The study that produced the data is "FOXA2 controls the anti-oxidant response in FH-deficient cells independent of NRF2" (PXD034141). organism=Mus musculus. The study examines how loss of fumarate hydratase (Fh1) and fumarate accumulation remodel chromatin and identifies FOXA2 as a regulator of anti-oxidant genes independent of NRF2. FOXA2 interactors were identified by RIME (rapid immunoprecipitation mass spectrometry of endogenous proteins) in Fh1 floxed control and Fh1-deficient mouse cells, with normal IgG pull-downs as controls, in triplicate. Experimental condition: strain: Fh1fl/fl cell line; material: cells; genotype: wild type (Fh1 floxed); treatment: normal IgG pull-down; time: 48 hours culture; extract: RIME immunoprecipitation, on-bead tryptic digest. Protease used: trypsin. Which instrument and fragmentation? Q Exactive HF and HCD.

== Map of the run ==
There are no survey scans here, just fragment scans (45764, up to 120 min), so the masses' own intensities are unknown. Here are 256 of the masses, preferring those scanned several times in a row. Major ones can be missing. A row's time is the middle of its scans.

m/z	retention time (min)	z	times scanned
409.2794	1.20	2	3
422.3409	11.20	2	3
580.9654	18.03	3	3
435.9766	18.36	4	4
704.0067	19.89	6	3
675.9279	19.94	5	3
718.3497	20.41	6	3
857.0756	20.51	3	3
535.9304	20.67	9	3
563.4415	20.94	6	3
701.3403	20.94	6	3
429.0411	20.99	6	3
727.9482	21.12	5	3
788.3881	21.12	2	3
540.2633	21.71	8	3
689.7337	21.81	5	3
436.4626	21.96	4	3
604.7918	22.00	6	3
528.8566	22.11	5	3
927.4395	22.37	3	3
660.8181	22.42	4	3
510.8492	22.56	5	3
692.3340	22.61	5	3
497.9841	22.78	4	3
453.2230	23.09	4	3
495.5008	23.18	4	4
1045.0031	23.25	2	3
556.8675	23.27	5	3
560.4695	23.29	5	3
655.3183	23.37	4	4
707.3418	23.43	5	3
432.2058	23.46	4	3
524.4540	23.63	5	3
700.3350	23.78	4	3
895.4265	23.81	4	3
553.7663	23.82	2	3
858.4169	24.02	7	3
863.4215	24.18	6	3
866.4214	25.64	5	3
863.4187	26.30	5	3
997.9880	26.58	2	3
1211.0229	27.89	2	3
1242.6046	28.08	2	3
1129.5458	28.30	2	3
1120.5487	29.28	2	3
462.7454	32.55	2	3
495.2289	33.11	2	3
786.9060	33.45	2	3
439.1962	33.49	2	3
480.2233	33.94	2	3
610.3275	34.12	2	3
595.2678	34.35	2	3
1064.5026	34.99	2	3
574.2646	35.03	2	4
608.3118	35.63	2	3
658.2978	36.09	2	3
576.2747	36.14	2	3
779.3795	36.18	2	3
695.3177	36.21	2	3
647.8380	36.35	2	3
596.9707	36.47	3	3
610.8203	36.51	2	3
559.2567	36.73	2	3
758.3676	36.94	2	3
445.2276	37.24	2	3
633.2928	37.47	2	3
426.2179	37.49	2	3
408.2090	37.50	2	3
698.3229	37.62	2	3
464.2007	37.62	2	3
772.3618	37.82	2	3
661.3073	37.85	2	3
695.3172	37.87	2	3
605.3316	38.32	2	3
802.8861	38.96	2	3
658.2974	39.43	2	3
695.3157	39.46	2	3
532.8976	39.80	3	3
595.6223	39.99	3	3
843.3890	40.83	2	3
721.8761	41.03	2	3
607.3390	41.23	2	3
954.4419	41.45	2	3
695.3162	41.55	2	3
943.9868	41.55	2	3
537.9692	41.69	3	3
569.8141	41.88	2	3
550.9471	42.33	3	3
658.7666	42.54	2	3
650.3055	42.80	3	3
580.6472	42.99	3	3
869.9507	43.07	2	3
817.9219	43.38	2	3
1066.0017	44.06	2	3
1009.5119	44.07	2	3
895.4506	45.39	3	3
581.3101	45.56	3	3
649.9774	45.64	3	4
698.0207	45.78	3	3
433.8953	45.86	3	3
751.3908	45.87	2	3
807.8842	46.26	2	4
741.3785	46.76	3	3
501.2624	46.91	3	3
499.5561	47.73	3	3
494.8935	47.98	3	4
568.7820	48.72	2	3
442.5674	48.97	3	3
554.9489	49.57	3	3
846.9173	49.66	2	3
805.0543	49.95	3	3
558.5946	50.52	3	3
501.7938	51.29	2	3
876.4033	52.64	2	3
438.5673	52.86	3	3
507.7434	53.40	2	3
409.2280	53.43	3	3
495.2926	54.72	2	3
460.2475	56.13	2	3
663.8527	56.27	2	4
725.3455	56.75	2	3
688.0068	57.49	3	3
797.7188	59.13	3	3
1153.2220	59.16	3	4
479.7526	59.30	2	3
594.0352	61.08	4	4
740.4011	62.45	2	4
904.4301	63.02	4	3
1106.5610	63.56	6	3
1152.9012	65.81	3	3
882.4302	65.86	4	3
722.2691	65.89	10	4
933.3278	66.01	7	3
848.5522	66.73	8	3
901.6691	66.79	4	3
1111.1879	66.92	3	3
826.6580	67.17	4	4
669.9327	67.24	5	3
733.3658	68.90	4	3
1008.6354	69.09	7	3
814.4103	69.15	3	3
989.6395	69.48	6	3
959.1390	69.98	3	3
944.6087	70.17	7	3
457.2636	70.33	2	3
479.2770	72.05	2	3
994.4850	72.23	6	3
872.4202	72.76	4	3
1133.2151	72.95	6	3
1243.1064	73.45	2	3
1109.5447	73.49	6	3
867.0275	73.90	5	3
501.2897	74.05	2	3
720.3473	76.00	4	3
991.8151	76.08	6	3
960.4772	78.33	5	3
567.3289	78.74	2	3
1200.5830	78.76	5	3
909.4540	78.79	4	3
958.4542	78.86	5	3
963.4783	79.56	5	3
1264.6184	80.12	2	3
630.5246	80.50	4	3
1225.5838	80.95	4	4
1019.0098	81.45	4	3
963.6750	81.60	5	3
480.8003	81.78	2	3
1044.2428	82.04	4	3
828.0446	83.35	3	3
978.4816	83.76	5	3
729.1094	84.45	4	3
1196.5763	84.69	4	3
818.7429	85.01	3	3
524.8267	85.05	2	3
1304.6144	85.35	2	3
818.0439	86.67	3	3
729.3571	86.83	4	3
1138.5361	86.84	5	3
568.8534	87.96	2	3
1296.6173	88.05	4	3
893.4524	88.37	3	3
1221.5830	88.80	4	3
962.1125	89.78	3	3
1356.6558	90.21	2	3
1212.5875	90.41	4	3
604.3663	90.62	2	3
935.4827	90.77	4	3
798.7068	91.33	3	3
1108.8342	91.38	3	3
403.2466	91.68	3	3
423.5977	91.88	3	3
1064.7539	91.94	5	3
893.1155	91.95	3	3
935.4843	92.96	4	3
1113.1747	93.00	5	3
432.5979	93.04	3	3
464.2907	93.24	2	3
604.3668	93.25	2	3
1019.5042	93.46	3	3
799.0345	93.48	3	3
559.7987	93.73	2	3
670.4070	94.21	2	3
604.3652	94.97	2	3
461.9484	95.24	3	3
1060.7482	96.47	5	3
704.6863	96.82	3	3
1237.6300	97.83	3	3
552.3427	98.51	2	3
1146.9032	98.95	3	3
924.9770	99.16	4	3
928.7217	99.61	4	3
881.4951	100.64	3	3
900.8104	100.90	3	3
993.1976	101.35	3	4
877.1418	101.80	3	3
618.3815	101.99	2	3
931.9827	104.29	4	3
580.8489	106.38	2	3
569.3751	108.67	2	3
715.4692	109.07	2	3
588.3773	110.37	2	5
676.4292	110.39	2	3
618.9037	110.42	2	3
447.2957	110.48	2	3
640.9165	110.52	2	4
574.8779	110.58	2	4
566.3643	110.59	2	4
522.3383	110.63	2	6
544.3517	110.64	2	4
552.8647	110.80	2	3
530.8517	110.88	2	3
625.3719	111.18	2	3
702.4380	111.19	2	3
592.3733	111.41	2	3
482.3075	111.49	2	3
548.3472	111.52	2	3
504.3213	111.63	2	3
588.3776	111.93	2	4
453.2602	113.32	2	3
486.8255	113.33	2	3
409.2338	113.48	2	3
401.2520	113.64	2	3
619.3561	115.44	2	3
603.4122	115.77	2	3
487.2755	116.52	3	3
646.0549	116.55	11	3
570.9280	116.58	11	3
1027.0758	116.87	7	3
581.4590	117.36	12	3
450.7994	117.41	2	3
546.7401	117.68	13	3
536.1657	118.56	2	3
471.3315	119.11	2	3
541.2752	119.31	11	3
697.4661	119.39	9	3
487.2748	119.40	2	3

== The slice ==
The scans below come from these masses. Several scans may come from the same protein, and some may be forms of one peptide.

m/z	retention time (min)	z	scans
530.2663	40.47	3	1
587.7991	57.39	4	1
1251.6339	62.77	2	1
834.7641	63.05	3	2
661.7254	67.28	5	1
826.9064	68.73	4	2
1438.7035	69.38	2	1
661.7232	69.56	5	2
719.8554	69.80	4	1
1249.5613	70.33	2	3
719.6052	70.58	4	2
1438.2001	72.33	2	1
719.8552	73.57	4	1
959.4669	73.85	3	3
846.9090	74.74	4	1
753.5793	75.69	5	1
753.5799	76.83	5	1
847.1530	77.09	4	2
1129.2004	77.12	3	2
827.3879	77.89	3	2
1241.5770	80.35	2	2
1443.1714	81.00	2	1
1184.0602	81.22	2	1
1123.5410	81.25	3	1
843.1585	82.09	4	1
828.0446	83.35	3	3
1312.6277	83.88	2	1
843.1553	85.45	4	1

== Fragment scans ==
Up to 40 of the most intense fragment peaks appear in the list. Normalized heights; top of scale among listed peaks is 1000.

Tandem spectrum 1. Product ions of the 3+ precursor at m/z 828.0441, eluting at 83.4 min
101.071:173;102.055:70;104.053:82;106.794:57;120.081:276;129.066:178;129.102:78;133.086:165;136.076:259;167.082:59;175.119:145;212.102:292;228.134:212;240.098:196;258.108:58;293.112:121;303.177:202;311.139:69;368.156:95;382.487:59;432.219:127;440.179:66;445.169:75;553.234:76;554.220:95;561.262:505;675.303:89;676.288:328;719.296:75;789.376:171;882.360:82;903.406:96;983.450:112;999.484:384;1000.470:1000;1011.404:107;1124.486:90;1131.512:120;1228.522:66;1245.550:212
Fragment matches: 175.119 -> y1, 303.177 -> y2, 432.219 -> y3, 561.262 -> y4, 676.288 -> y5, 789.376 -> y6, 903.406 -> y7, 1000.470 -> y8, 1131.512 -> y9, 1245.550 -> y10, 258.108 -> b2, 719.296 -> b6, 882.360 -> b7, 1011.404 -> b8, 1124.486 -> b9, 983.450 -> y8-NH3, 1228.522 -> y10-NH3, 240.098 -> b2-H2O, 368.156 -> b3-H2O, 554.220 -> b5-H2O, 102.055 -> a1, 212.102 -> int. PN, 228.134 -> int. LN, 293.112 -> int. YE, 311.139 -> int. FY, 440.179 -> int. FYE, 101.071 -> imm Q, 104.053 -> imm M, 120.081 -> imm F, 136.076 -> imm Y
Proposed peptides:
1. EQQN[Deamidated]AFYEILNMPNLN[Deamidated]EEQR - 0.90

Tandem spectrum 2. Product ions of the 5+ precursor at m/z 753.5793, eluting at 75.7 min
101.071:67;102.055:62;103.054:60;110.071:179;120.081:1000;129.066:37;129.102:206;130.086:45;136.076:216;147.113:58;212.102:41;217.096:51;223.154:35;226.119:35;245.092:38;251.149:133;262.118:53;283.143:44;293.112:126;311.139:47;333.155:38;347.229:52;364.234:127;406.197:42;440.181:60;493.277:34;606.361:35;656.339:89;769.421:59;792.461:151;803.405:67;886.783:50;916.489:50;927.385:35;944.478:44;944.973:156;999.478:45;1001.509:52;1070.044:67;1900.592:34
Fragment matches: 147.113 -> y1, 347.229 -> y3, 792.461 -> y7, 944.973 -> y16 2+, 1001.509 -> y17 2+, 1070.044 -> y18 2+, 262.118 -> b2, 129.102 -> y1-H2O, 130.086 -> y1-NH3, 245.092 -> b2-NH3, 212.102 -> int. PN, 223.154 -> int. LH-CO, 251.149 -> int. LH, 283.143 -> int. FY-CO, 293.112 -> int. YE, 311.139 -> int. FY, 333.155 -> int. NAF, 364.234 -> int. ILH, 406.197 -> int. YEI, 440.181 -> int. FYE, 493.277 -> int. EILH, 101.071 -> imm Q, 102.055 -> imm E, 110.071 -> imm H, 120.081 -> imm F, 136.076 -> imm Y
Proposed peptides:
1. FNKEQQNAFYEILHLPNLN[Deamidated]EEQRN[Deamidated]GFIQSLK - 0.20
2. FNKEQQNAFYEILHLPN[Deamidated]LNEEQRN[Deamidated]GFIQSLK - 0.20
3. FNKEQQNAFYEILHLPNLNEEQ[Deamidated]RN[Deamidated]GFIQSLK - 0.10
4. something else - 0.50

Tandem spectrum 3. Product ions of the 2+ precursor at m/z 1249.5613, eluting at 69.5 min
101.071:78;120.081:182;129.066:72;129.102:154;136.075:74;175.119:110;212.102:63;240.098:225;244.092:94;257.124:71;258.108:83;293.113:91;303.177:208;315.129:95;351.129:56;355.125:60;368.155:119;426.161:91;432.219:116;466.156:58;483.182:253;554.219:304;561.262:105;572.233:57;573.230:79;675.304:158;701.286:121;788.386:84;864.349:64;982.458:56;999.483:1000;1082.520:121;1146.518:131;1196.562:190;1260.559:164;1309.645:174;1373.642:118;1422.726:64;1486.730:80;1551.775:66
Fragment matches: 175.119 -> y1, 303.177 -> y2, 432.219 -> y3, 561.262 -> y4, 675.304 -> y5, 788.386 -> y6, 999.483 -> y8, 1146.518 -> y9, 1260.559 -> y10, 1373.642 -> y11, 1486.730 -> y12, 258.108 -> b2, 572.233 -> b5, 982.458 -> y8-NH3, 1082.520 -> y9-CH4SO, 1196.562 -> y10-CH4SO, 1309.645 -> y11-CH4SO, 1422.726 -> y12-CH4SO, 1551.775 -> y13-CH4SO, 240.098 -> b2-H2O, 368.155 -> b3-H2O, 483.182 -> b4-H2O, 554.219 -> b5-H2O, 701.286 -> b6-H2O, 864.349 -> b7-H2O, 212.102 -> int. PN, 244.092 -> int. QN[Deamidated], 257.124 -> int. QQ, 293.113 -> int. YE, 315.129 -> int. QN[Deamidated]A, 101.071 -> imm Q, 120.081 -> imm F, 136.075 -> imm Y
Proposed peptides:
1. EQQN[Deamidated]AFYEILNM[Oxidation]PNLNEEQR at M+1 - 0.90

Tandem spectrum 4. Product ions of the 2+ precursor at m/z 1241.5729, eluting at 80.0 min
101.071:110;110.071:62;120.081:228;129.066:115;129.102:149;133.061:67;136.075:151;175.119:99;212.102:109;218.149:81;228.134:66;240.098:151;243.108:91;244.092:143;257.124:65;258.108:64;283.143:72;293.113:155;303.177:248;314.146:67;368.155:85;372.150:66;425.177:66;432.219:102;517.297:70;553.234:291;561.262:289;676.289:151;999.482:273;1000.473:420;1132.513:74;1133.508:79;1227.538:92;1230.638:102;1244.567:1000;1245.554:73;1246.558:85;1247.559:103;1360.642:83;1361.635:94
Fragment matches: 175.119 -> y1, 303.177 -> y2, 432.219 -> y3, 561.262 -> y4, 676.289 -> y5, 1000.473 -> y8, 1245.554 -> y10, 258.108 -> b2, 1227.538 -> y10-H2O, 240.098 -> b2-H2O, 368.155 -> b3-H2O, 553.234 -> b5-H2O, 212.102 -> int. PN, 228.134 -> int. LN, 243.108 -> int. QN, 257.124 -> int. QQ, 293.113 -> int. YE, 314.146 -> int. QNA, 101.071 -> imm Q, 120.081 -> imm F, 136.075 -> imm Y, 1246.558 -> y10 iso1, 1247.559 -> y10 iso2
Proposed peptides:
1. EQQNAFYEILNMPNLN[Deamidated]EEQR at M+1 - 0.90

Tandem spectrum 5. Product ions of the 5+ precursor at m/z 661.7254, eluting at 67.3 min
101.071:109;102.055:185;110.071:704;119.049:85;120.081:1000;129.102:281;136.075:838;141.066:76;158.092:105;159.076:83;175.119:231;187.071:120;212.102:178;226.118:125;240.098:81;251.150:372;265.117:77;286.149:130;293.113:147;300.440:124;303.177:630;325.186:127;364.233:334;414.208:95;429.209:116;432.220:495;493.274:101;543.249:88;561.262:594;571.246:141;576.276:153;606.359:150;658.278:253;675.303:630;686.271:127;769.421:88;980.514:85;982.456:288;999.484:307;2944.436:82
Fragment matches: 175.119 -> y1, 303.177 -> y2, 432.220 -> y3, 561.262 -> y4, 675.303 -> y5, 999.484 -> y8, 187.071 -> b2, 429.209 -> b4, 576.276 -> b5, 158.092 -> y1-NH3, 286.149 -> y2-NH3, 414.208 -> y3-H2O, 543.249 -> y4-H2O, 658.278 -> y5-NH3, 982.456 -> y8-NH3, 159.076 -> a2, 212.102 -> int. PN, 251.150 -> int. LH, 265.117 -> int. YE-CO, 293.113 -> int. YE, 325.186 -> int. LPN, 364.233 -> int. ILH, 493.274 -> int. EILH, 101.071 -> imm Q, 102.055 -> imm E, 110.071 -> imm H, 120.081 -> imm F, 136.075 -> imm Y
Proposed peptides:
1. ADNKFN[Deamidated]KEQQNAFYEILHLPNLNEEQR at M+1 - 0.40
2. ADNKFNKEQ[Deamidated]QNAFYEILHLPNLNEEQR at M+1 - 0.20
3. ADNKFN[Deamidated]KEQQN[Deamidated]AFYEILHLPNLNEEQR - 0.10
4. ADNKFNKEQQ[Deamidated]N[Deamidated]AFYEILHLPNLNEEQR - 0.05
5. something else - 0.25

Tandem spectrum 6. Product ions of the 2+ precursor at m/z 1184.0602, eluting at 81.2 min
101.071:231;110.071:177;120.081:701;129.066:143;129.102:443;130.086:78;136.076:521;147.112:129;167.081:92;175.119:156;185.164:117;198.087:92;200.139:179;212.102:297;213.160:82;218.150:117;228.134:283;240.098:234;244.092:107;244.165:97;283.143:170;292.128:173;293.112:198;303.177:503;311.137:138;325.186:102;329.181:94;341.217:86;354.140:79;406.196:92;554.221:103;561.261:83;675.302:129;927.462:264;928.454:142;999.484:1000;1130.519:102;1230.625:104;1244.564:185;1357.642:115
Compared with scan 1, the neutral mass is about 115.00 Da lighter. Recurring here: that scan's y1, y2 and y4.
Fragment matches: 175.119 -> y1, 303.177 -> y2, 561.261 -> y4, 675.302 -> y5, 999.484 -> y8, 240.098 -> b2-NH3, 354.140 -> b3-NH3, 101.071 -> a1, 200.139 -> int. LN-CO, 212.102 -> int. PN, 228.134 -> int. LN, 244.092 -> int. NE, 283.143 -> int. FY-CO, 293.112 -> int. YE, 311.137 -> int. FY, 325.186 -> int. PNL, 341.217 -> int. ILN, 406.196 -> int. YEI, 120.081 -> imm F, 136.076 -> imm Y
Proposed peptides:
1. QQNAFYEILNM[Oxidation]PNLNEEQR - 0.75
2. something else - 0.25

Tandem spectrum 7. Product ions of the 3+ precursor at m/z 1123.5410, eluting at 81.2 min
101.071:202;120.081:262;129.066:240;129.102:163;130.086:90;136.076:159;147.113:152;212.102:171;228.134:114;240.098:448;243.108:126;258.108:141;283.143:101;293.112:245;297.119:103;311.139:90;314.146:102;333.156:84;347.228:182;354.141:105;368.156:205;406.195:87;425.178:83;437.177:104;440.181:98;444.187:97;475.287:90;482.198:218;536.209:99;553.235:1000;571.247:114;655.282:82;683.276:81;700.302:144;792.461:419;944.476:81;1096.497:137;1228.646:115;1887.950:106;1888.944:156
Fragment matches: 147.113 -> y1, 347.228 -> y3, 475.287 -> y4, 792.461 -> y7, 1887.950 -> y16, 944.476 -> y16 2+, 258.108 -> b2, 571.247 -> b5, 129.102 -> y1-H2O, 130.086 -> y1-NH3, 240.098 -> b2-H2O, 368.156 -> b3-H2O, 482.198 -> b4-H2O, 553.235 -> b5-H2O, 700.302 -> b6-H2O, 212.102 -> int. PN, 228.134 -> int. LN, 243.108 -> int. QN, 283.143 -> int. FY-CO, 293.112 -> int. YE, 311.139 -> int. FY, 314.146 -> int. QNA, 333.156 -> int. NAF, 406.195 -> int. YEI, 440.181 -> int. FYE, 101.071 -> imm Q, 120.081 -> imm F, 136.076 -> imm Y, 1888.944 -> y16 iso1
Proposed peptides:
1. EQQNAFYEILNMPNLNEEQRN[Deamidated]GFIQSLK - 0.70
2. EQQNAFYEILNMPN[Deamidated]LNEEQRNGFIQSLK - 0.05
3. something else - 0.25

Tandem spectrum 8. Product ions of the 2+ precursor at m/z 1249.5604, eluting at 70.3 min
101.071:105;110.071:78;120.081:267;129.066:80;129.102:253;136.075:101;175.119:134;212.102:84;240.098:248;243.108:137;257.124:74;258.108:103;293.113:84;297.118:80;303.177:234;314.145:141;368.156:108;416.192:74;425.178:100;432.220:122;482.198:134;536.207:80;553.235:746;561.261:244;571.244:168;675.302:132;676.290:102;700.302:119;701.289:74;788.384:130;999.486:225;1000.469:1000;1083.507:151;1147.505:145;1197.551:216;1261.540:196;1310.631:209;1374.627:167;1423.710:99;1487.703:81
Fragment matches: 175.119 -> y1, 303.177 -> y2, 432.220 -> y3, 561.261 -> y4, 675.302 -> y5, 788.384 -> y6, 1000.469 -> y8, 1147.505 -> y9, 1261.540 -> y10, 1374.627 -> y11, 1487.703 -> y12, 258.108 -> b2, 571.244 -> b5, 1083.507 -> y9-CH4SO, 1197.551 -> y10-CH4SO, 1310.631 -> y11-CH4SO, 1423.710 -> y12-CH4SO, 240.098 -> b2-H2O, 368.156 -> b3-H2O, 482.198 -> b4-H2O, 553.235 -> b5-H2O, 700.302 -> b6-H2O, 701.289 -> b6-NH3, 243.108 -> int. QN, 257.124 -> int. QQ, 293.113 -> int. YE, 314.145 -> int. QNA, 101.071 -> imm Q, 120.081 -> imm F, 136.075 -> imm Y
Proposed peptides:
1. EQQNAFYEILNM[Oxidation]PN[Deamidated]LNEEQR at M+1 - 0.80
2. something else - 0.20

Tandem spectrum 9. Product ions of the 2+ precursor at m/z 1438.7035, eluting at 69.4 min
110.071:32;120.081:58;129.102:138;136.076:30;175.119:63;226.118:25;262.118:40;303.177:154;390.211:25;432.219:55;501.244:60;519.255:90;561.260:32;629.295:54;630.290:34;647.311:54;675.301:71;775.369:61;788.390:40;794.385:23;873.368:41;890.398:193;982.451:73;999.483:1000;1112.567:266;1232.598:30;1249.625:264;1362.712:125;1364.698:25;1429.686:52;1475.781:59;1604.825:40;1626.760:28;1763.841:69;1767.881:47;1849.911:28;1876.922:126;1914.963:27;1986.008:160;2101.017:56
Fragment matches: 175.119 -> y1, 303.177 -> y2, 432.219 -> y3, 561.260 -> y4, 675.301 -> y5, 788.390 -> y6, 999.483 -> y8, 1112.567 -> y9, 1249.625 -> y10, 1362.712 -> y11, 1475.781 -> y12, 1604.825 -> y13, 1767.881 -> y14, 1914.963 -> y15, 1986.008 -> y16, 2101.017 -> y17, 262.118 -> b2, 390.211 -> b3, 519.255 -> b4, 647.311 -> b5, 775.369 -> b6, 890.398 -> b7, 1626.760 -> b13, 1763.841 -> b14, 1876.922 -> b15, 982.451 -> y8-NH3, 1232.598 -> y10-NH3, 501.244 -> b4-H2O, 629.295 -> b5-H2O, 630.290 -> b5-NH3, 873.368 -> b7-NH3, 1429.686 -> prec-NH3 2+, 110.071 -> imm H, 120.081 -> imm F, 136.076 -> imm Y
Proposed peptides:
1. FNKEQQN[Deamidated]AFYEILHLPNLNEEQR at M+1 - 0.90

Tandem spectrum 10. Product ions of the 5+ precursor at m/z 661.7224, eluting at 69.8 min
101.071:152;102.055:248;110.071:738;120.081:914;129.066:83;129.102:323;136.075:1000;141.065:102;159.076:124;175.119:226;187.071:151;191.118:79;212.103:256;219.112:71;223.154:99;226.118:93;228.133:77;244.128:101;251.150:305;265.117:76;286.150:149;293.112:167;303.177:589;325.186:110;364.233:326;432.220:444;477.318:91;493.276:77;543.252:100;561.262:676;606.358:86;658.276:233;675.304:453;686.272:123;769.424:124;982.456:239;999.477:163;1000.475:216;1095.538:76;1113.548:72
Fragment matches: 175.119 -> y1, 303.177 -> y2, 432.220 -> y3, 561.262 -> y4, 675.304 -> y5, 1000.475 -> y8, 1113.548 -> y9, 187.071 -> b2, 286.150 -> y2-NH3, 543.252 -> y4-H2O, 658.276 -> y5-NH3, 982.456 -> y8-H2O, 1095.538 -> y9-H2O, 159.076 -> a2, 191.118 -> int. AF-CO, 219.112 -> int. AF, 223.154 -> int. LH-CO, 228.133 -> int. LN, 251.150 -> int. LH, 265.117 -> int. YE-CO, 293.112 -> int. YE, 364.233 -> int. ILH, 477.318 -> int. ILHL, 493.276 -> int. EILH, 101.071 -> imm Q, 102.055 -> imm E, 110.071 -> imm H, 120.081 -> imm F, 136.075 -> imm Y
Proposed peptides:
1. ADNKFNKEQQN[Deamidated]AFYEILHLPN[Deamidated]LNEEQR - 0.10
2. ADN[Deamidated]KFNKEQQN[Deamidated]AFYEILHLPNLNEEQR - 0.10
3. ADNKFN[Deamidated]KEQQN[Deamidated]AFYEILHLPNLNEEQR - 0.10
4. ADN[Deamidated]KFNKEQQNAFYEILHLPN[Deamidated]LNEEQR - 0.05
5. something else - 0.65

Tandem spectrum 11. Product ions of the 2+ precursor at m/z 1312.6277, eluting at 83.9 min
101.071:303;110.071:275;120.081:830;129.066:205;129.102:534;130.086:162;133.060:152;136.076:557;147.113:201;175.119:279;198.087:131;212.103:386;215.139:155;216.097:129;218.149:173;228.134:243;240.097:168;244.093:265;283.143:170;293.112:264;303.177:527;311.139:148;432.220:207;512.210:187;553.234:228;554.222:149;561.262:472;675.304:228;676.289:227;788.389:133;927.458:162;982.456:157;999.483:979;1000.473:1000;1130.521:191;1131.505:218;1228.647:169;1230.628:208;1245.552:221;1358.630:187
Relative to scan 1, this peptide measures about 142.13 Da heavier. Shared peaks include scan 1's y1, y2, y3 and y4.
Fragment matches: 175.119 -> y1, 303.177 -> y2, 432.220 -> y3, 561.262 -> y4, 675.304 -> y5, 788.389 -> y6, 999.483 -> y8, 982.456 -> y8-NH3, 101.071 -> imm Q, 120.081 -> imm F, 136.076 -> imm Y
Proposed peptides:
1. KEQQNAFYEILNM[Oxidation]PNLNEEQR - 0.90

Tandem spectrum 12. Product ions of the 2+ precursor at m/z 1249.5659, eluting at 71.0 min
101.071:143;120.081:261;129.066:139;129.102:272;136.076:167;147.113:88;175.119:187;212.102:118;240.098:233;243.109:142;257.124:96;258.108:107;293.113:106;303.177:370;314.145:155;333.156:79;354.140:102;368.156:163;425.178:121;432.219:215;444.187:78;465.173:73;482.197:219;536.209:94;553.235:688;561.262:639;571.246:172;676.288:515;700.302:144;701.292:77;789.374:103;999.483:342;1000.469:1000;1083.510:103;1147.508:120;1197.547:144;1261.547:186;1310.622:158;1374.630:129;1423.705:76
Fragment matches: 175.119 -> y1, 303.177 -> y2, 432.219 -> y3, 561.262 -> y4, 676.288 -> y5, 789.374 -> y6, 1000.469 -> y8, 1147.508 -> y9, 1261.547 -> y10, 1374.630 -> y11, 258.108 -> b2, 571.246 -> b5, 1083.510 -> y9-CH4SO, 1197.547 -> y10-CH4SO, 240.098 -> b2-H2O, 368.156 -> b3-H2O, 482.197 -> b4-H2O, 553.235 -> b5-H2O, 700.302 -> b6-H2O, 701.292 -> b6-NH3, 212.102 -> int. PN, 243.109 -> int. QN, 257.124 -> int. QQ, 293.113 -> int. YE, 314.145 -> int. QNA, 333.156 -> int. NAF, 101.071 -> imm Q, 120.081 -> imm F, 136.076 -> imm Y
Proposed peptides:
1. EQQNAFYEILNM[Oxidation]PNLN[Deamidated]EEQR at M+1 - 0.90

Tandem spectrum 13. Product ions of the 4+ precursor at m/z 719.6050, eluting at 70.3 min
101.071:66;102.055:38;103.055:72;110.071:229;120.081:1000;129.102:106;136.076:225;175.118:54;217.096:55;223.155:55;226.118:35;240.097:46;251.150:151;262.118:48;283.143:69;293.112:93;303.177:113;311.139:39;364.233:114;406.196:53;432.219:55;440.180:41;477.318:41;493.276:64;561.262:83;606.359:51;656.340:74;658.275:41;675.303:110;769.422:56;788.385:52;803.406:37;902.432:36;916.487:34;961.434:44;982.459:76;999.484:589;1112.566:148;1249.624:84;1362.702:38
Fragment matches: 175.118 -> y1, 303.177 -> y2, 432.219 -> y3, 561.262 -> y4, 675.303 -> y5, 788.385 -> y6, 902.432 -> y7, 999.484 -> y8, 1112.566 -> y9, 1249.624 -> y10, 1362.702 -> y11, 262.118 -> b2, 961.434 -> b8, 658.275 -> y5-NH3, 982.459 -> y8-NH3, 223.155 -> int. LH-CO, 251.150 -> int. LH, 283.143 -> int. FY-CO, 293.112 -> int. YE, 311.139 -> int. FY, 364.233 -> int. ILH, 406.196 -> int. YEI, 440.180 -> int. FYE, 477.318 -> int. ILHL, 493.276 -> int. EILH, 101.071 -> imm Q, 102.055 -> imm E, 110.071 -> imm H, 120.081 -> imm F, 136.076 -> imm Y
Proposed peptides:
1. FNKEQQN[Deamidated]AFYEILHLPNLNEEQR - 0.50
2. FNKEQQ[Deamidated]NAFYEILHLPNLNEEQR - 0.20
3. FNKEQ[Deamidated]QNAFYEILHLPNLNEEQR - 0.20

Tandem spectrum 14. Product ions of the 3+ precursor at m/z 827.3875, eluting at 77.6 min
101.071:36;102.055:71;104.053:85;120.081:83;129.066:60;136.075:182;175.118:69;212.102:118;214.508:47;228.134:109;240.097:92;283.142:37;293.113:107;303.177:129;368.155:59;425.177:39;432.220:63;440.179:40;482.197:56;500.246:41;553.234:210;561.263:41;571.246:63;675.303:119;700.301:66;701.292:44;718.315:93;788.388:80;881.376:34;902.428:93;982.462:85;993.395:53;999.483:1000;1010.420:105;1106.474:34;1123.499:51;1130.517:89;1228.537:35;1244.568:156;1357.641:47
Against scan 1, the neutral mass is about 1.97 Da lighter. The peaks in common include that scan's y1, y2, y3 and y4.
Fragment matches: 175.118 -> y1, 303.177 -> y2, 432.220 -> y3, 561.263 -> y4, 675.303 -> y5, 788.388 -> y6, 902.428 -> y7, 999.483 -> y8, 500.246 -> y8 2+, 1130.517 -> y9, 1244.568 -> y10, 1357.641 -> y11, 571.246 -> b5, 718.315 -> b6, 881.376 -> b7, 1010.420 -> b8, 1123.499 -> b9, 982.462 -> y8-NH3, 240.097 -> b2-H2O, 368.155 -> b3-H2O, 482.197 -> b4-H2O, 553.234 -> b5-H2O, 700.301 -> b6-H2O, 701.292 -> b6-NH3, 993.395 -> b8-NH3, 1106.474 -> b9-NH3, 102.055 -> a1, 212.102 -> int. PN, 228.134 -> int. LN, 293.113 -> int. YE, 440.179 -> int. FYE, 101.071 -> imm Q, 104.053 -> imm M, 120.081 -> imm F, 136.075 -> imm Y
Proposed peptides:
1. EQQNAFYEILNMPNLNEEQR - 0.99

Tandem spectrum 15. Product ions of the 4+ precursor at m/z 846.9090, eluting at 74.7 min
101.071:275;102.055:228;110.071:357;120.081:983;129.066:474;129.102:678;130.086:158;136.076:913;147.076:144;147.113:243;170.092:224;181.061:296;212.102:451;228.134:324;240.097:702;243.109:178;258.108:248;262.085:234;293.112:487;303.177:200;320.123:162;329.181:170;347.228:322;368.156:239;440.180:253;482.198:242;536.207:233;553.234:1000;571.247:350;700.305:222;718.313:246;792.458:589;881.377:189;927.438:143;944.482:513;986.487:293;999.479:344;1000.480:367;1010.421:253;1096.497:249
Relative to scan 14, this peptide measures about 904.47 Da heavier. The peaks in common include that scan's b5, b6, b7 and b8.
Fragment matches: 147.113 -> y1, 347.228 -> y3, 792.458 -> y7, 944.482 -> y16 2+, 1000.480 -> y25 3+, 258.108 -> b2, 571.247 -> b5, 718.313 -> b6, 881.377 -> b7, 1010.421 -> b8, 129.102 -> y1-H2O, 130.086 -> y1-NH3, 240.097 -> b2-H2O, 368.156 -> b3-H2O, 482.198 -> b4-H2O, 553.234 -> b5-H2O, 700.305 -> b6-H2O, 102.055 -> a1, 212.102 -> int. PN, 228.134 -> int. LN, 243.109 -> int. QN, 262.085 -> int. NM[Oxidation], 293.112 -> int. YE, 320.123 -> int. N[Deamidated]GF, 329.181 -> int. IQS, 440.180 -> int. FYE, 101.071 -> imm Q, 120.081 -> imm F, 136.076 -> imm Y
Proposed peptides:
1. EQQNAFYEILNM[Oxidation]PNLNEEQRN[Deamidated]GFIQSLK - 0.70
2. EQQNAFYEILNM[Oxidation]PN[Deamidated]LNEEQRNGFIQSLK - 0.10
3. EQQNAFYEILNM[Oxidation]PNLN[Deamidated]EEQRNGFIQSLK - 0.10
4. something else - 0.10

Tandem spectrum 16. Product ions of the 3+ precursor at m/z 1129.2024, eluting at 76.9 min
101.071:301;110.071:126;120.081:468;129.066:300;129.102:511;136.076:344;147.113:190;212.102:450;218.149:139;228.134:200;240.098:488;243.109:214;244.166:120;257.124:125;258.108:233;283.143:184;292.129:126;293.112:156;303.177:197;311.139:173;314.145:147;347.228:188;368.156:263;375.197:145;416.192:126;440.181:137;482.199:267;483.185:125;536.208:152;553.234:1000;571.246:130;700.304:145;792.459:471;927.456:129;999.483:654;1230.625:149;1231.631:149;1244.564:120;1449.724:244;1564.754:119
Fragment matches: 147.113 -> y1, 347.228 -> y3, 792.459 -> y7, 1449.724 -> y12, 1564.754 -> y13, 258.108 -> b2, 571.246 -> b5, 129.102 -> y1-H2O, 240.098 -> b2-H2O, 368.156 -> b3-H2O, 482.199 -> b4-H2O, 483.185 -> b4-NH3, 553.234 -> b5-H2O, 700.304 -> b6-H2O, 212.102 -> int. PN, 228.134 -> int. LN, 243.109 -> int. QN, 257.124 -> int. QQ, 283.143 -> int. FY-CO, 293.112 -> int. YE, 311.139 -> int. FY, 314.145 -> int. QNA, 440.181 -> int. FYE, 101.071 -> imm Q, 120.081 -> imm F, 136.076 -> imm Y
Proposed peptides:
1. EQQNAFYEILNM[Oxidation]PNLN[Deamidated]EEQRN[Deamidated]GFIQSLK - 0.65
2. EQQNAFYEILN[Deamidated]M[Oxidation]PNLNEEQRN[Deamidated]GFIQSLK - 0.05
3. EQQNAFYEILNM[Oxidation]PN[Deamidated]LNEEQRN[Deamidated]GFIQSLK - 0.05
4. something else - 0.25

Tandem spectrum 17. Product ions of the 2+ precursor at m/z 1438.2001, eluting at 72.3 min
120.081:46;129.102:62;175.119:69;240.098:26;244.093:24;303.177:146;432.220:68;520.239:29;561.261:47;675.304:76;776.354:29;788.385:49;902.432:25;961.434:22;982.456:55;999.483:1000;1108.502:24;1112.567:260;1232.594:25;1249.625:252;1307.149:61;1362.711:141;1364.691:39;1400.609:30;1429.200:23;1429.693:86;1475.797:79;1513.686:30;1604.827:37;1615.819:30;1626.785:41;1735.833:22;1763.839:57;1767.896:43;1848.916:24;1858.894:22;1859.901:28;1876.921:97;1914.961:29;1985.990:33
Fragment matches: 175.119 -> y1, 303.177 -> y2, 432.220 -> y3, 561.261 -> y4, 675.304 -> y5, 788.385 -> y6, 902.432 -> y7, 999.483 -> y8, 1112.567 -> y9, 1249.625 -> y10, 1362.711 -> y11, 1475.797 -> y12, 1604.827 -> y13, 1767.896 -> y14, 1914.961 -> y15, 1985.990 -> y16, 1307.149 -> y21 2+, 520.239 -> b4, 776.354 -> b6, 961.434 -> b8, 1108.502 -> b9, 1400.609 -> b11, 1513.686 -> b12, 1626.785 -> b13, 1763.839 -> b14, 1876.921 -> b15, 982.456 -> y8-NH3, 1232.594 -> y10-NH3, 1858.894 -> b15-H2O, 1859.901 -> b15-NH3, 1735.833 -> a14, 1848.916 -> a15, 1429.200 -> prec-H2O 2+, 1429.693 -> prec-NH3 2+, 244.093 -> int. NE, 120.081 -> imm F
Proposed peptides:
1. FN[Deamidated]KEQQNAFYEILHLPNLNEEQR - 0.98

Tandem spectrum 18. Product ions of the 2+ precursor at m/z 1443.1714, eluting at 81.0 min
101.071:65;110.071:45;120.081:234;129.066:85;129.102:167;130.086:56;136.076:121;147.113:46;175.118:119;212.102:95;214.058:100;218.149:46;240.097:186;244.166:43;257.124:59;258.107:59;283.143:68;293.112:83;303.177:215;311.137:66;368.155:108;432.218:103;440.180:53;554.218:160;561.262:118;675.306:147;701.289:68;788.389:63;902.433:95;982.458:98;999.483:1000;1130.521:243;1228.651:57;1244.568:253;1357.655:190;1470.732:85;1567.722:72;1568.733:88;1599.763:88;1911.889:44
Compared with scan 11, this peptide measures about 261.09 Da heavier. The peaks in common include that scan's y1, y2, y3, y4, y5, y6 and y8.
Fragment matches: 175.118 -> y1, 303.177 -> y2, 432.218 -> y3, 561.262 -> y4, 675.306 -> y5, 788.389 -> y6, 902.433 -> y7, 999.483 -> y8, 982.458 -> y8-NH3, 212.102 -> int. PN, 240.097 -> int. EQ-H2O, 257.124 -> int. QQ, 258.107 -> int. EQ, 283.143 -> int. FY-CO, 293.112 -> int. YE, 311.137 -> int. FY, 440.180 -> int. FYE, 101.071 -> imm Q, 120.081 -> imm F, 136.076 -> imm Y
Proposed peptides:
1. FNKEQQNAFYEILNM[Oxidation]PNLNEEQR - 0.90

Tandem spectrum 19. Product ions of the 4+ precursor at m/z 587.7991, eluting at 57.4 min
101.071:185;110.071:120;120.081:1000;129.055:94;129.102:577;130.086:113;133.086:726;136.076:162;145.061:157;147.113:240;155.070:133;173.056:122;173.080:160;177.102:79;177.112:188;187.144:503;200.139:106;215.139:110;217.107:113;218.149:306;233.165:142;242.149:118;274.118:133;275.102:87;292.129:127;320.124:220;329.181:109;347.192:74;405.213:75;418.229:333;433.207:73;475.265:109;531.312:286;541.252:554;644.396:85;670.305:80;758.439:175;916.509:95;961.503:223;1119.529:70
Fragment matches: 147.113 -> y1, 218.149 -> y2, 347.192 -> y3, 418.229 -> y4, 531.312 -> y5, 644.396 -> y6, 758.439 -> y7, 916.509 -> y9, 173.056 -> b2, 320.124 -> b3, 433.207 -> b4, 1119.529 -> b10, 129.102 -> y1-H2O, 130.086 -> y1-NH3, 200.139 -> y2-H2O, 329.181 -> y3-H2O, 145.061 -> a2, 292.129 -> a3, 405.213 -> a4, 242.149 -> int. IQ, 101.071 -> imm Q, 120.081 -> imm F
Proposed peptides:
1. N[Deamidated]GFIQSLKDDPSQSANLLAEAK at M+1 - 0.85
2. something else - 0.15

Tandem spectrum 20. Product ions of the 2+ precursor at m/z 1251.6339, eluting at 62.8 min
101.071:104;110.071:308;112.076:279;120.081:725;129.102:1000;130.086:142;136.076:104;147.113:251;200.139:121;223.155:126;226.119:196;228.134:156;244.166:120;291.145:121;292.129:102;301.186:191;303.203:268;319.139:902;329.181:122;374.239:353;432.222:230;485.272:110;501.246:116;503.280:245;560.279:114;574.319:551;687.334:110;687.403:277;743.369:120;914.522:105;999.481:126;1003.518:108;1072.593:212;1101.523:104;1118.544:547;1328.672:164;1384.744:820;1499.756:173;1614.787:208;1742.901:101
Fragment matches: 147.113 -> y1, 303.203 -> y2, 374.239 -> y3, 503.280 -> y4, 574.319 -> y5, 687.403 -> y6, 914.522 -> y8, 1072.593 -> y10, 1384.744 -> y13, 1499.756 -> y14, 1614.787 -> y15, 1742.901 -> y16, 319.139 -> b3, 432.222 -> b4, 560.279 -> b5, 1003.518 -> b9, 1118.544 -> b10, 129.102 -> y1-H2O, 130.086 -> y1-NH3, 485.272 -> y4-H2O, 743.369 -> b7-NH3, 1101.523 -> b10-NH3, 291.145 -> a3, 200.139 -> int. NL-CO, 228.134 -> int. NL, 329.181 -> int. IQS, 101.071 -> imm Q, 120.081 -> imm F
Proposed peptides:
1. NGFIQSLKDDPSQSANLLAEAK[Formyl]K - 0.90

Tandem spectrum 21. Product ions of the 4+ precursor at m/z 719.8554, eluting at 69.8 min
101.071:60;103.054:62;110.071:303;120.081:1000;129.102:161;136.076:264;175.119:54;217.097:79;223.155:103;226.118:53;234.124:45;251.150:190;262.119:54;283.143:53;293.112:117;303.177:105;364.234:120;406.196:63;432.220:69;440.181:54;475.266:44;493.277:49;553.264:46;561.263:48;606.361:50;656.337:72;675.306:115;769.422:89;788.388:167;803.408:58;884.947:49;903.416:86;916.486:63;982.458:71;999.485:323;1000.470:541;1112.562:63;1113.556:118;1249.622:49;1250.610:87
Fragment matches: 175.119 -> y1, 303.177 -> y2, 432.220 -> y3, 561.263 -> y4, 675.306 -> y5, 788.388 -> y6, 903.416 -> y7, 1000.470 -> y8, 1113.556 -> y9, 1250.610 -> y10, 803.408 -> y13 2+, 884.947 -> y14 2+, 262.119 -> b2, 982.458 -> y8-H2O, 234.124 -> a2, 223.155 -> int. LH-CO, 251.150 -> int. LH, 293.112 -> int. YE, 364.234 -> int. ILH, 406.196 -> int. YEI, 440.181 -> int. FYE, 493.277 -> int. EILH, 553.264 -> int. FYEI, 101.071 -> imm Q, 110.071 -> imm H, 120.081 -> imm F, 136.076 -> imm Y
Proposed peptides:
1. FNKEQQNAFYEILHLPN[Deamidated]LNEEQR at M+1 - 0.75
2. FNKEQQN[Deamidated]AFYEILHLPN[Deamidated]LNEEQR - 0.05
3. something else - 0.20

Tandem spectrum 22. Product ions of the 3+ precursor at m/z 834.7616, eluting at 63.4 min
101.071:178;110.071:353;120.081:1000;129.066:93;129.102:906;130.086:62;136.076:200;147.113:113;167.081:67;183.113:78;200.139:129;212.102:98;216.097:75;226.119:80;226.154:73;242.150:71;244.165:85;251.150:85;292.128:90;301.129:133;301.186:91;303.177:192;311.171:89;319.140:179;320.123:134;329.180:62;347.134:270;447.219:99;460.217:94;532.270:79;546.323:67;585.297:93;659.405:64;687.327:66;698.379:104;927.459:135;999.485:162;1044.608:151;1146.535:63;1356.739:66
Fragment matches: 147.113 -> y1, 546.323 -> y5, 659.405 -> y6, 1044.608 -> y10, 1356.739 -> y13, 347.134 -> b3, 460.217 -> b4, 1146.535 -> b10, 129.102 -> y1-H2O, 130.086 -> y1-NH3, 319.140 -> a3, 311.171 -> int. IQS-H2O, 329.180 -> int. IQS, 101.071 -> imm Q, 120.081 -> imm F
Proposed peptides:
1. [Formyl]-NGFIQSLKDDPSQSANLLAEAKK - 0.25
2. something else - 0.75

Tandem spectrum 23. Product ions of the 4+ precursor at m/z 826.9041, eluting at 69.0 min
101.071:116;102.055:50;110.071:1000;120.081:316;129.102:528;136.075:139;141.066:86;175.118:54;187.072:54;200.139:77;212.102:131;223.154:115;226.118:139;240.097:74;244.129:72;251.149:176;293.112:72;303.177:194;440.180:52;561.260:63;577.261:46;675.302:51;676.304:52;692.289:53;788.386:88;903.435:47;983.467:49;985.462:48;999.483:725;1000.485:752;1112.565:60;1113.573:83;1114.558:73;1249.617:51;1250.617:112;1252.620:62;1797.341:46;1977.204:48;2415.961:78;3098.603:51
Compared with scan 17, the neutral mass is about 429.20 Da heavier. Shared peaks include scan 17's y1, y2, y4, y5, y6, y8, y9 and y10.
Fragment matches: 175.118 -> y1, 303.177 -> y2, 561.260 -> y4, 675.302 -> y5, 788.386 -> y6, 999.483 -> y8, 1112.565 -> y9, 1249.617 -> y10, 1114.558 -> y18 2+, 187.072 -> b2, 577.261 -> b5, 692.289 -> b6, 212.102 -> int. PN, 223.154 -> int. LH-CO, 244.129 -> int. N[Deamidated]K, 251.149 -> int. LH, 293.112 -> int. YE, 440.180 -> int. FYE, 101.071 -> imm Q, 102.055 -> imm E, 110.071 -> imm H, 120.081 -> imm F, 136.075 -> imm Y, 1000.485 -> y8 iso1, 1113.573 -> y9 iso1
Proposed peptides:
1. ADN[Deamidated]KFN[Deamidated]KEQQNAFYEILHLPNLNEEQR - 0.65
2. ADN[Deamidated]KFNKEQQNAFYEILHLPNLNEEQR at M+1 - 0.15
3. something else - 0.20

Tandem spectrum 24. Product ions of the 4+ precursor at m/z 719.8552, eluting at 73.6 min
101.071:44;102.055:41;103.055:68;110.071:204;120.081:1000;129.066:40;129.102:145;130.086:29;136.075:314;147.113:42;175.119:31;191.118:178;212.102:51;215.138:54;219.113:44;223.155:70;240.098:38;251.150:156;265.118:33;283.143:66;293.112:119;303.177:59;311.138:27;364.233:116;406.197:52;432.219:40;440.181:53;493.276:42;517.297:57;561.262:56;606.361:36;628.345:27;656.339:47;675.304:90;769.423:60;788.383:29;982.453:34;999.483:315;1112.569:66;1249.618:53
Fragment matches: 175.119 -> y1, 303.177 -> y2, 432.219 -> y3, 561.262 -> y4, 675.304 -> y5, 788.383 -> y6, 999.483 -> y8, 1112.569 -> y9, 1249.618 -> y10, 982.453 -> y8-NH3, 191.118 -> int. AF-CO, 212.102 -> int. PN, 219.113 -> int. AF, 223.155 -> int. LH-CO, 251.150 -> int. LH, 265.118 -> int. YE-CO, 283.143 -> int. FY-CO, 293.112 -> int. YE, 311.138 -> int. FY, 364.233 -> int. ILH, 406.197 -> int. YEI, 440.181 -> int. FYE, 493.276 -> int. EILH, 101.071 -> imm Q, 102.055 -> imm E, 110.071 -> imm H, 120.081 -> imm F, 136.075 -> imm Y
Proposed peptides:
1. FN[Deamidated]KEQQNAFYEILHLPNLNEEQR at M+1 - 0.60
2. FNKEQ[Deamidated]QNAFYEILHLPNLNEEQR at M+1 - 0.15
3. FN[Deamidated]KEQQN[Deamidated]AFYEILHLPNLNEEQR - 0.05
4. something else - 0.20

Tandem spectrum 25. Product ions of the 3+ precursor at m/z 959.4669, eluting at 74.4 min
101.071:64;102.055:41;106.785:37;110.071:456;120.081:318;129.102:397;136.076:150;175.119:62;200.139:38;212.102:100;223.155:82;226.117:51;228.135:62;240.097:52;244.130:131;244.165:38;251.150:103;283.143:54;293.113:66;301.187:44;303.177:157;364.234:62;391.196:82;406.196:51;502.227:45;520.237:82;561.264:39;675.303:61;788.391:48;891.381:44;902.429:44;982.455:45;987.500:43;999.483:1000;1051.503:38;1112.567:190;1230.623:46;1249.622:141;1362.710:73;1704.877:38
Against scan 17, the neutral mass is about 0.99 Da heavier. The peaks in common include that scan's y4, y5, y6, y7, y8, y9, y10 and y11.
Fragment matches: 175.119 -> y1, 303.177 -> y2, 561.264 -> y4, 675.303 -> y5, 788.391 -> y6, 902.429 -> y7, 999.483 -> y8, 1112.567 -> y9, 1249.622 -> y10, 1362.710 -> y11, 391.196 -> b3, 520.237 -> b4, 891.381 -> b7, 982.455 -> y8-NH3, 502.227 -> b4-H2O, 200.139 -> int. NL-CO, 212.102 -> int. PN, 223.155 -> int. LH-CO, 228.135 -> int. NL, 244.130 -> int. N[Deamidated]K, 251.150 -> int. LH, 293.113 -> int. YE, 364.234 -> int. ILH, 406.196 -> int. YEI, 101.071 -> imm Q, 102.055 -> imm E, 110.071 -> imm H, 120.081 -> imm F, 136.076 -> imm Y
Proposed peptides:
1. FN[Deamidated]KEQQN[Deamidated]AFYEILHLPNLNEEQR - 0.60
2. FN[Deamidated]KEQQ[Deamidated]NAFYEILHLPNLNEEQR - 0.15
3. FN[Deamidated]KEQ[Deamidated]QNAFYEILHLPNLNEEQR - 0.10
4. FN[Deamidated]KEQQNAFYEILHLPNLNEEQR at M+1 - 0.05

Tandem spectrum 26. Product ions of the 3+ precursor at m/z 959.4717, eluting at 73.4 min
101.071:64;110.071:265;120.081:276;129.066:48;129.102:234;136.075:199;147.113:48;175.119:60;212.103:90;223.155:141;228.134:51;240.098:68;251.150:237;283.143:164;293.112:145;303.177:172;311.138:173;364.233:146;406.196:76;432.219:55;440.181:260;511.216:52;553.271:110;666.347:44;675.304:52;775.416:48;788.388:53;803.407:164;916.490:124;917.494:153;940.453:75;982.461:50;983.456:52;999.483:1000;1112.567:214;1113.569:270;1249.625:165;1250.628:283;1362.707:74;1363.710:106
Fragment matches: 175.119 -> y1, 303.177 -> y2, 432.219 -> y3, 675.304 -> y5, 788.388 -> y6, 999.483 -> y8, 1112.567 -> y9, 1249.625 -> y10, 1362.707 -> y11, 982.461 -> y8-NH3, 212.103 -> int. PN, 223.155 -> int. LH-CO, 228.134 -> int. NL, 251.150 -> int. LH, 283.143 -> int. FY-CO, 293.112 -> int. YE, 311.138 -> int. FY, 364.233 -> int. ILH, 406.196 -> int. YEI, 440.181 -> int. FYE, 511.216 -> int. AFYE, 101.071 -> imm Q, 110.071 -> imm H, 120.081 -> imm F, 136.075 -> imm Y, 983.456 -> y8-NH3 iso1, 1113.569 -> y9 iso1, 1250.628 -> y10 iso1, 1363.710 -> y11 iso1
Proposed peptides:
1. FN[Deamidated]KEQQNAFYEILHLPNLNEEQR at M+1 - 0.50
2. FNKEQQN[Deamidated]AFYEILHLPNLNEEQR at M+1 - 0.30
3. something else - 0.20

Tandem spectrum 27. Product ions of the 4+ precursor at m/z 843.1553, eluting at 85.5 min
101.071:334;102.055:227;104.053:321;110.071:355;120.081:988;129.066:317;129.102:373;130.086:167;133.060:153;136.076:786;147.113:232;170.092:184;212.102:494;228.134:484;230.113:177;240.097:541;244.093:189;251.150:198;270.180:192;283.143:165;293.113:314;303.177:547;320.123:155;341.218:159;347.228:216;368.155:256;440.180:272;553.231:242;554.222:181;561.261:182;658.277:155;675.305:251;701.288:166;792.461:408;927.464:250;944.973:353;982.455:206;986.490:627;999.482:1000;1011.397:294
Fragment matches: 147.113 -> y1, 347.228 -> y3, 792.461 -> y7, 944.973 -> y16 2+, 129.102 -> y1-H2O, 130.086 -> y1-NH3, 240.097 -> b2-H2O, 368.155 -> b3-H2O, 553.231 -> b5-H2O, 554.222 -> b5-NH3, 701.288 -> b6-NH3, 102.055 -> a1, 230.113 -> a2, 228.134 -> int. LN, 244.093 -> int. NE, 293.113 -> int. YE, 320.123 -> int. N[Deamidated]GF, 341.218 -> int. ILN, 440.180 -> int. FYE, 101.071 -> imm Q, 104.053 -> imm M, 120.081 -> imm F, 136.076 -> imm Y
Proposed peptides:
1. EQQNAFYEILNMPN[Deamidated]LNEEQRN[Deamidated]GFIQSLK - 0.20
2. EQQNAFYEILNMPNLN[Deamidated]EEQRN[Deamidated]GFIQSLK - 0.15
3. EQQNAFYEILNMPNLNEEQ[Deamidated]RN[Deamidated]GFIQSLK - 0.10
4. something else - 0.55

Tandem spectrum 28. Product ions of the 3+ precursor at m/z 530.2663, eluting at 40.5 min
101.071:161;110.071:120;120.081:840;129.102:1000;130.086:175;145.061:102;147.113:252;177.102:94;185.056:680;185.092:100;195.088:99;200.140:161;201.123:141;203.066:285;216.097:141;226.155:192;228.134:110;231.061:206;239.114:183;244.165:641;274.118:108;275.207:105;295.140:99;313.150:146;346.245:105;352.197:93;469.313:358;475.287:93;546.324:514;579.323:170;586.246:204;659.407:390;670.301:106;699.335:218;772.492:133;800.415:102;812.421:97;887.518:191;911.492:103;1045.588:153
Fragment matches: 147.113 -> y1, 275.207 -> y2, 346.245 -> y3, 475.287 -> y4, 546.324 -> y5, 659.407 -> y6, 772.492 -> y7, 887.518 -> y8, 1045.588 -> y10, 231.061 -> b2, 129.102 -> y1-H2O, 130.086 -> y1-NH3, 203.066 -> a2, 295.140 -> int. PSQ-H2O, 313.150 -> int. PSQ, 586.246 -> int. PSQSAN[Deamidated], 101.071 -> imm Q
Proposed peptides:
1. DDPSQSAN[Deamidated]LLAEAKK at M+1 - 0.90

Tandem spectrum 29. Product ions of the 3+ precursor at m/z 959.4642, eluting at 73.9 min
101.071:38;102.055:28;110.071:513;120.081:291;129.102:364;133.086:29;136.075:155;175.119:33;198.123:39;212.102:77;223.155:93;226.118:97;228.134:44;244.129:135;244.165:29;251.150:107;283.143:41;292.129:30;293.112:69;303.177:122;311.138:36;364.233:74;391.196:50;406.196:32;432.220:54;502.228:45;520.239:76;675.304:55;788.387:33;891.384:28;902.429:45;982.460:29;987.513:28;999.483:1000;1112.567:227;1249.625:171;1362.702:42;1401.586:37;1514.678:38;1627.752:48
Compared with scan 17, the neutral mass is about 0.99 Da heavier. Recurring here: that scan's y3, y5, y6, y7, y8, y9, y10 and y11. Shifted by that mass: scan 17's b11 to 1401.586, b12 to 1514.678, b13 to 1627.752.
Fragment matches: 175.119 -> y1, 303.177 -> y2, 432.220 -> y3, 675.304 -> y5, 788.387 -> y6, 902.429 -> y7, 999.483 -> y8, 1112.567 -> y9, 1249.625 -> y10, 1362.702 -> y11, 391.196 -> b3, 520.239 -> b4, 891.384 -> b7, 1401.586 -> b11, 1514.678 -> b12, 1627.752 -> b13, 982.460 -> y8-NH3, 502.228 -> b4-H2O, 212.102 -> int. PN, 223.155 -> int. LH-CO, 228.134 -> int. NL, 244.129 -> int. N[Deamidated]K, 251.150 -> int. LH, 283.143 -> int. FY-CO, 293.112 -> int. YE, 311.138 -> int. FY, 364.233 -> int. ILH, 406.196 -> int. YEI, 101.071 -> imm Q, 102.055 -> imm E, 110.071 -> imm H, 120.081 -> imm F, 136.075 -> imm Y
Proposed peptides:
1. FN[Deamidated]KEQQN[Deamidated]AFYEILHLPNLNEEQR - 0.60
2. FN[Deamidated]KEQQ[Deamidated]NAFYEILHLPNLNEEQR - 0.20
3. FN[Deamidated]KEQ[Deamidated]QNAFYEILHLPNLNEEQR - 0.15

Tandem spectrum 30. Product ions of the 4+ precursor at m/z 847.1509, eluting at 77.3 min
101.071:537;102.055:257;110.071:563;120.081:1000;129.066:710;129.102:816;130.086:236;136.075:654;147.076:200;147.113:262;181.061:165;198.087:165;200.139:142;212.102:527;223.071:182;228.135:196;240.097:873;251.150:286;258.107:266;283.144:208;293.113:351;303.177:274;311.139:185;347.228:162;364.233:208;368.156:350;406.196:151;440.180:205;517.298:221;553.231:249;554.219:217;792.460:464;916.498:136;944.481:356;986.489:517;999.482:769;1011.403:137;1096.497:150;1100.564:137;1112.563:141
Fragment matches: 147.113 -> y1, 347.228 -> y3, 792.460 -> y7, 944.481 -> y16 2+, 258.107 -> b2, 1011.403 -> b8, 129.102 -> y1-H2O, 130.086 -> y1-NH3, 240.097 -> b2-H2O, 368.156 -> b3-H2O, 554.219 -> b5-H2O, 102.055 -> a1, 406.196 -> int. YEI, 440.180 -> int. FYE, 101.071 -> imm Q, 120.081 -> imm F, 136.075 -> imm Y
Proposed peptides:
1. EQQN[Deamidated]AFYEILNM[Oxidation]PNLNEEQRN[Deamidated]GFIQSLK - 0.25
2. EQQNAFYEILN[Deamidated]M[Oxidation]PNLNEEQRN[Deamidated]GFIQSLK - 0.10
3. EQQNAFYEILNM[Oxidation]PNLNEEQRN[Deamidated]GFIQSLK at M+1 - 0.05
4. something else - 0.60

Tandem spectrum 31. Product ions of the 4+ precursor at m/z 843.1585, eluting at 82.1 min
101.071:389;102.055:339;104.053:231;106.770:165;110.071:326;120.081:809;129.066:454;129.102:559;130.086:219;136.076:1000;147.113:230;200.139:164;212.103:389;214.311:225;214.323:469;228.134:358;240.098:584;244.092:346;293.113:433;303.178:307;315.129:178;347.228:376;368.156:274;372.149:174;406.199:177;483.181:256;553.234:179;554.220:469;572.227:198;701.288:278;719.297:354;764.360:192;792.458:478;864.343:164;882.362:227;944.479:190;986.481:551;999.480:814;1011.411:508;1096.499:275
Compared with scan 1, the neutral mass is about 887.49 Da heavier. The peaks in common include scan 1's b6, b7 and b8.
Fragment matches: 147.113 -> y1, 347.228 -> y3, 792.458 -> y7, 944.479 -> y16 2+, 572.227 -> b5, 719.297 -> b6, 882.362 -> b7, 1011.411 -> b8, 129.102 -> y1-H2O, 130.086 -> y1-NH3, 240.098 -> b2-H2O, 368.156 -> b3-H2O, 483.181 -> b4-H2O, 554.220 -> b5-H2O, 701.288 -> b6-H2O, 864.343 -> b7-H2O, 102.055 -> a1, 200.139 -> int. LN-CO, 212.103 -> int. PN, 228.134 -> int. LN, 244.092 -> int. QN[Deamidated], 293.113 -> int. YE, 315.129 -> int. QN[Deamidated]A, 372.149 -> int. QQN[Deamidated], 406.199 -> int. YEI, 101.071 -> imm Q, 104.053 -> imm M, 120.081 -> imm F, 136.076 -> imm Y
Proposed peptides:
1. EQQN[Deamidated]AFYEILNMPNLNEEQRN[Deamidated]GFIQSLK - 0.60
2. EQQN[Deamidated]AFYEILNMPN[Deamidated]LNEEQRNGFIQSLK - 0.10
3. EQQN[Deamidated]AFYEILNMPNLN[Deamidated]EEQRNGFIQSLK - 0.10
4. something else - 0.20

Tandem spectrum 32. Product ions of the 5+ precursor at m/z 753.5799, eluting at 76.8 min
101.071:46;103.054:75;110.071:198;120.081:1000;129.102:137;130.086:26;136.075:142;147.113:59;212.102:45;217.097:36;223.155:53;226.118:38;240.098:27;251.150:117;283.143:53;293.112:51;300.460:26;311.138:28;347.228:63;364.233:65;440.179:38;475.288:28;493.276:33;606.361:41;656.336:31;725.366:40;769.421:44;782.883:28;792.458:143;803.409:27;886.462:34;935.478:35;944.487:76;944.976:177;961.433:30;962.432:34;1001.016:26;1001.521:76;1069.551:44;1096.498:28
Fragment matches: 147.113 -> y1, 347.228 -> y3, 475.288 -> y4, 792.458 -> y7, 725.366 -> y12 2+, 944.487 -> y16 2+, 1001.016 -> y17 2+, 1069.551 -> y18 2+, 961.433 -> b8, 129.102 -> y1-H2O, 130.086 -> y1-NH3, 935.478 -> y16-H2O 2+, 212.102 -> int. PN, 223.155 -> int. LH-CO, 251.150 -> int. LH, 283.143 -> int. FY-CO, 293.112 -> int. YE, 311.138 -> int. FY, 364.233 -> int. ILH, 440.179 -> int. FYE, 493.276 -> int. EILH, 101.071 -> imm Q, 110.071 -> imm H, 120.081 -> imm F, 136.075 -> imm Y, 962.432 -> b8 iso1
Proposed peptides:
1. FN[Deamidated]KEQQNAFYEILHLPNLNEEQRN[Deamidated]GFIQSLK - 0.30
2. FNKEQQN[Deamidated]AFYEILHLPNLNEEQRN[Deamidated]GFIQSLK - 0.25
3. FNKEQQ[Deamidated]NAFYEILHLPNLNEEQRN[Deamidated]GFIQSLK - 0.10
4. FNKEQ[Deamidated]QNAFYEILHLPNLNEEQRN[Deamidated]GFIQSLK - 0.10
5. something else - 0.25

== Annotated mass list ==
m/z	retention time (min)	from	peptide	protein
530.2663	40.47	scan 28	DDPSQSAN[Deamidated]LLAEAKK at M+1	spa of Staphylococcus aureus, a contaminant
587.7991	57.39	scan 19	N[Deamidated]GFIQSLKDDPSQSANLLAEAK at M+1	spa of Staphylococcus aureus, a contaminant
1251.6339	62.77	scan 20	NGFIQSLKDDPSQSANLLAEAK[Formyl]K	spa of Staphylococcus aureus, a contaminant
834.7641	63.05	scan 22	[Formyl]-NGFIQSLKDDPSQSANLLAEAKK (only a guess)	spa of Staphylococcus aureus, a contaminant, if the peptide is right
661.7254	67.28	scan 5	ADNKFN[Deamidated]KEQQNAFYEILHLPNLNEEQR at M+1 (only a guess)	spa of Staphylococcus aureus, a contaminant, if the peptide is right
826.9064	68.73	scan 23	ADN[Deamidated]KFN[Deamidated]KEQQNAFYEILHLPNLNEEQR (uncertain)	spa of Staphylococcus aureus, a contaminant, if the peptide is right
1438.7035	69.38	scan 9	FNKEQQN[Deamidated]AFYEILHLPNLNEEQR at M+1	spa of Staphylococcus aureus, a contaminant
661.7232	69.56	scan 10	ADNKFNKEQQN[Deamidated]AFYEILHLPN[Deamidated]LNEEQR (only a guess)	spa of Staphylococcus aureus, a contaminant, if the peptide is right
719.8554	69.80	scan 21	FNKEQQNAFYEILHLPN[Deamidated]LNEEQR at M+1 (modification uncertain)	spa of Staphylococcus aureus, a contaminant
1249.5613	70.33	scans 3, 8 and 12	EQQN[Deamidated]AFYEILNM[Oxidation]PNLNEEQR at M+1	spa of Staphylococcus aureus, a contaminant
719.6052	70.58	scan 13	FNKEQQN[Deamidated]AFYEILHLPNLNEEQR (site uncertain)	spa of Staphylococcus aureus, a contaminant
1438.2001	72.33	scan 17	FN[Deamidated]KEQQNAFYEILHLPNLNEEQR	spa of Staphylococcus aureus, a contaminant
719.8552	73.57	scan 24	FN[Deamidated]KEQQNAFYEILHLPNLNEEQR at M+1 (uncertain)	spa of Staphylococcus aureus, a contaminant, if the peptide is right
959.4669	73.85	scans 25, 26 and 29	FN[Deamidated]KEQQN[Deamidated]AFYEILHLPNLNEEQR (modification uncertain)	spa of Staphylococcus aureus, a contaminant
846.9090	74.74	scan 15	EQQNAFYEILNM[Oxidation]PNLNEEQRN[Deamidated]GFIQSLK (uncertain)	spa of Staphylococcus aureus, a contaminant
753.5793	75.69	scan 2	FNKEQQNAFYEILHLPNLN[Deamidated]EEQRN[Deamidated]GFIQSLK (only a guess)	spa of Staphylococcus aureus, a contaminant, if the peptide is right
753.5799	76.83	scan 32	FN[Deamidated]KEQQNAFYEILHLPNLNEEQRN[Deamidated]GFIQSLK (only a guess)	spa of Staphylococcus aureus, a contaminant, if the peptide is right
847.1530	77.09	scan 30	EQQN[Deamidated]AFYEILNM[Oxidation]PNLNEEQRN[Deamidated]GFIQSLK (only a guess)	spa of Staphylococcus aureus, a contaminant, if the peptide is right
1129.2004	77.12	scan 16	EQQNAFYEILNM[Oxidation]PNLN[Deamidated]EEQRN[Deamidated]GFIQSLK (uncertain)	spa of Staphylococcus aureus, a contaminant, if the peptide is right
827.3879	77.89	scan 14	EQQNAFYEILNMPNLNEEQR	spa of Staphylococcus aureus, a contaminant
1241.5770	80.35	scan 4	EQQNAFYEILNMPNLN[Deamidated]EEQR at M+1	spa of Staphylococcus aureus, a contaminant
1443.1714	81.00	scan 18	FNKEQQNAFYEILNM[Oxidation]PNLNEEQR	spa of Staphylococcus aureus, a contaminant
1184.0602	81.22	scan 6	QQNAFYEILNM[Oxidation]PNLNEEQR (uncertain)	spa of Staphylococcus aureus, a contaminant, if the peptide is right
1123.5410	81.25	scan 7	EQQNAFYEILNMPNLNEEQRN[Deamidated]GFIQSLK (uncertain)	spa of Staphylococcus aureus, a contaminant, if the peptide is right
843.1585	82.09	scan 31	EQQN[Deamidated]AFYEILNMPNLNEEQRN[Deamidated]GFIQSLK (uncertain)	spa of Staphylococcus aureus, a contaminant, if the peptide is right
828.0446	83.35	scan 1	EQQN[Deamidated]AFYEILNMPNLN[Deamidated]EEQR	spa of Staphylococcus aureus, a contaminant
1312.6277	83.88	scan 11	KEQQNAFYEILNM[Oxidation]PNLNEEQR	spa of Staphylococcus aureus, a contaminant
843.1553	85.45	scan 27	EQQNAFYEILNMPN[Deamidated]LNEEQRN[Deamidated]GFIQSLK (only a guess)	spa of Staphylococcus aureus, a contaminant, if the peptide is right

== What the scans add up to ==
- Scans 1, 3, 4, 9, 11, 12, 13, 14, 15, 17, 18, 19, 20, 21, 25, 28 and 29: 8 peptides of Immunoglobulin G-binding protein A (spa, P38507, Staphylococcus aureus), a common contaminant. These scans cover residues 158-203 and 216-238 of its 508 residues. Scans 2, 5, 6, 7, 8, 10, 16, 22, 23, 24, 26, 27, 30, 31 and 32 may belong here too.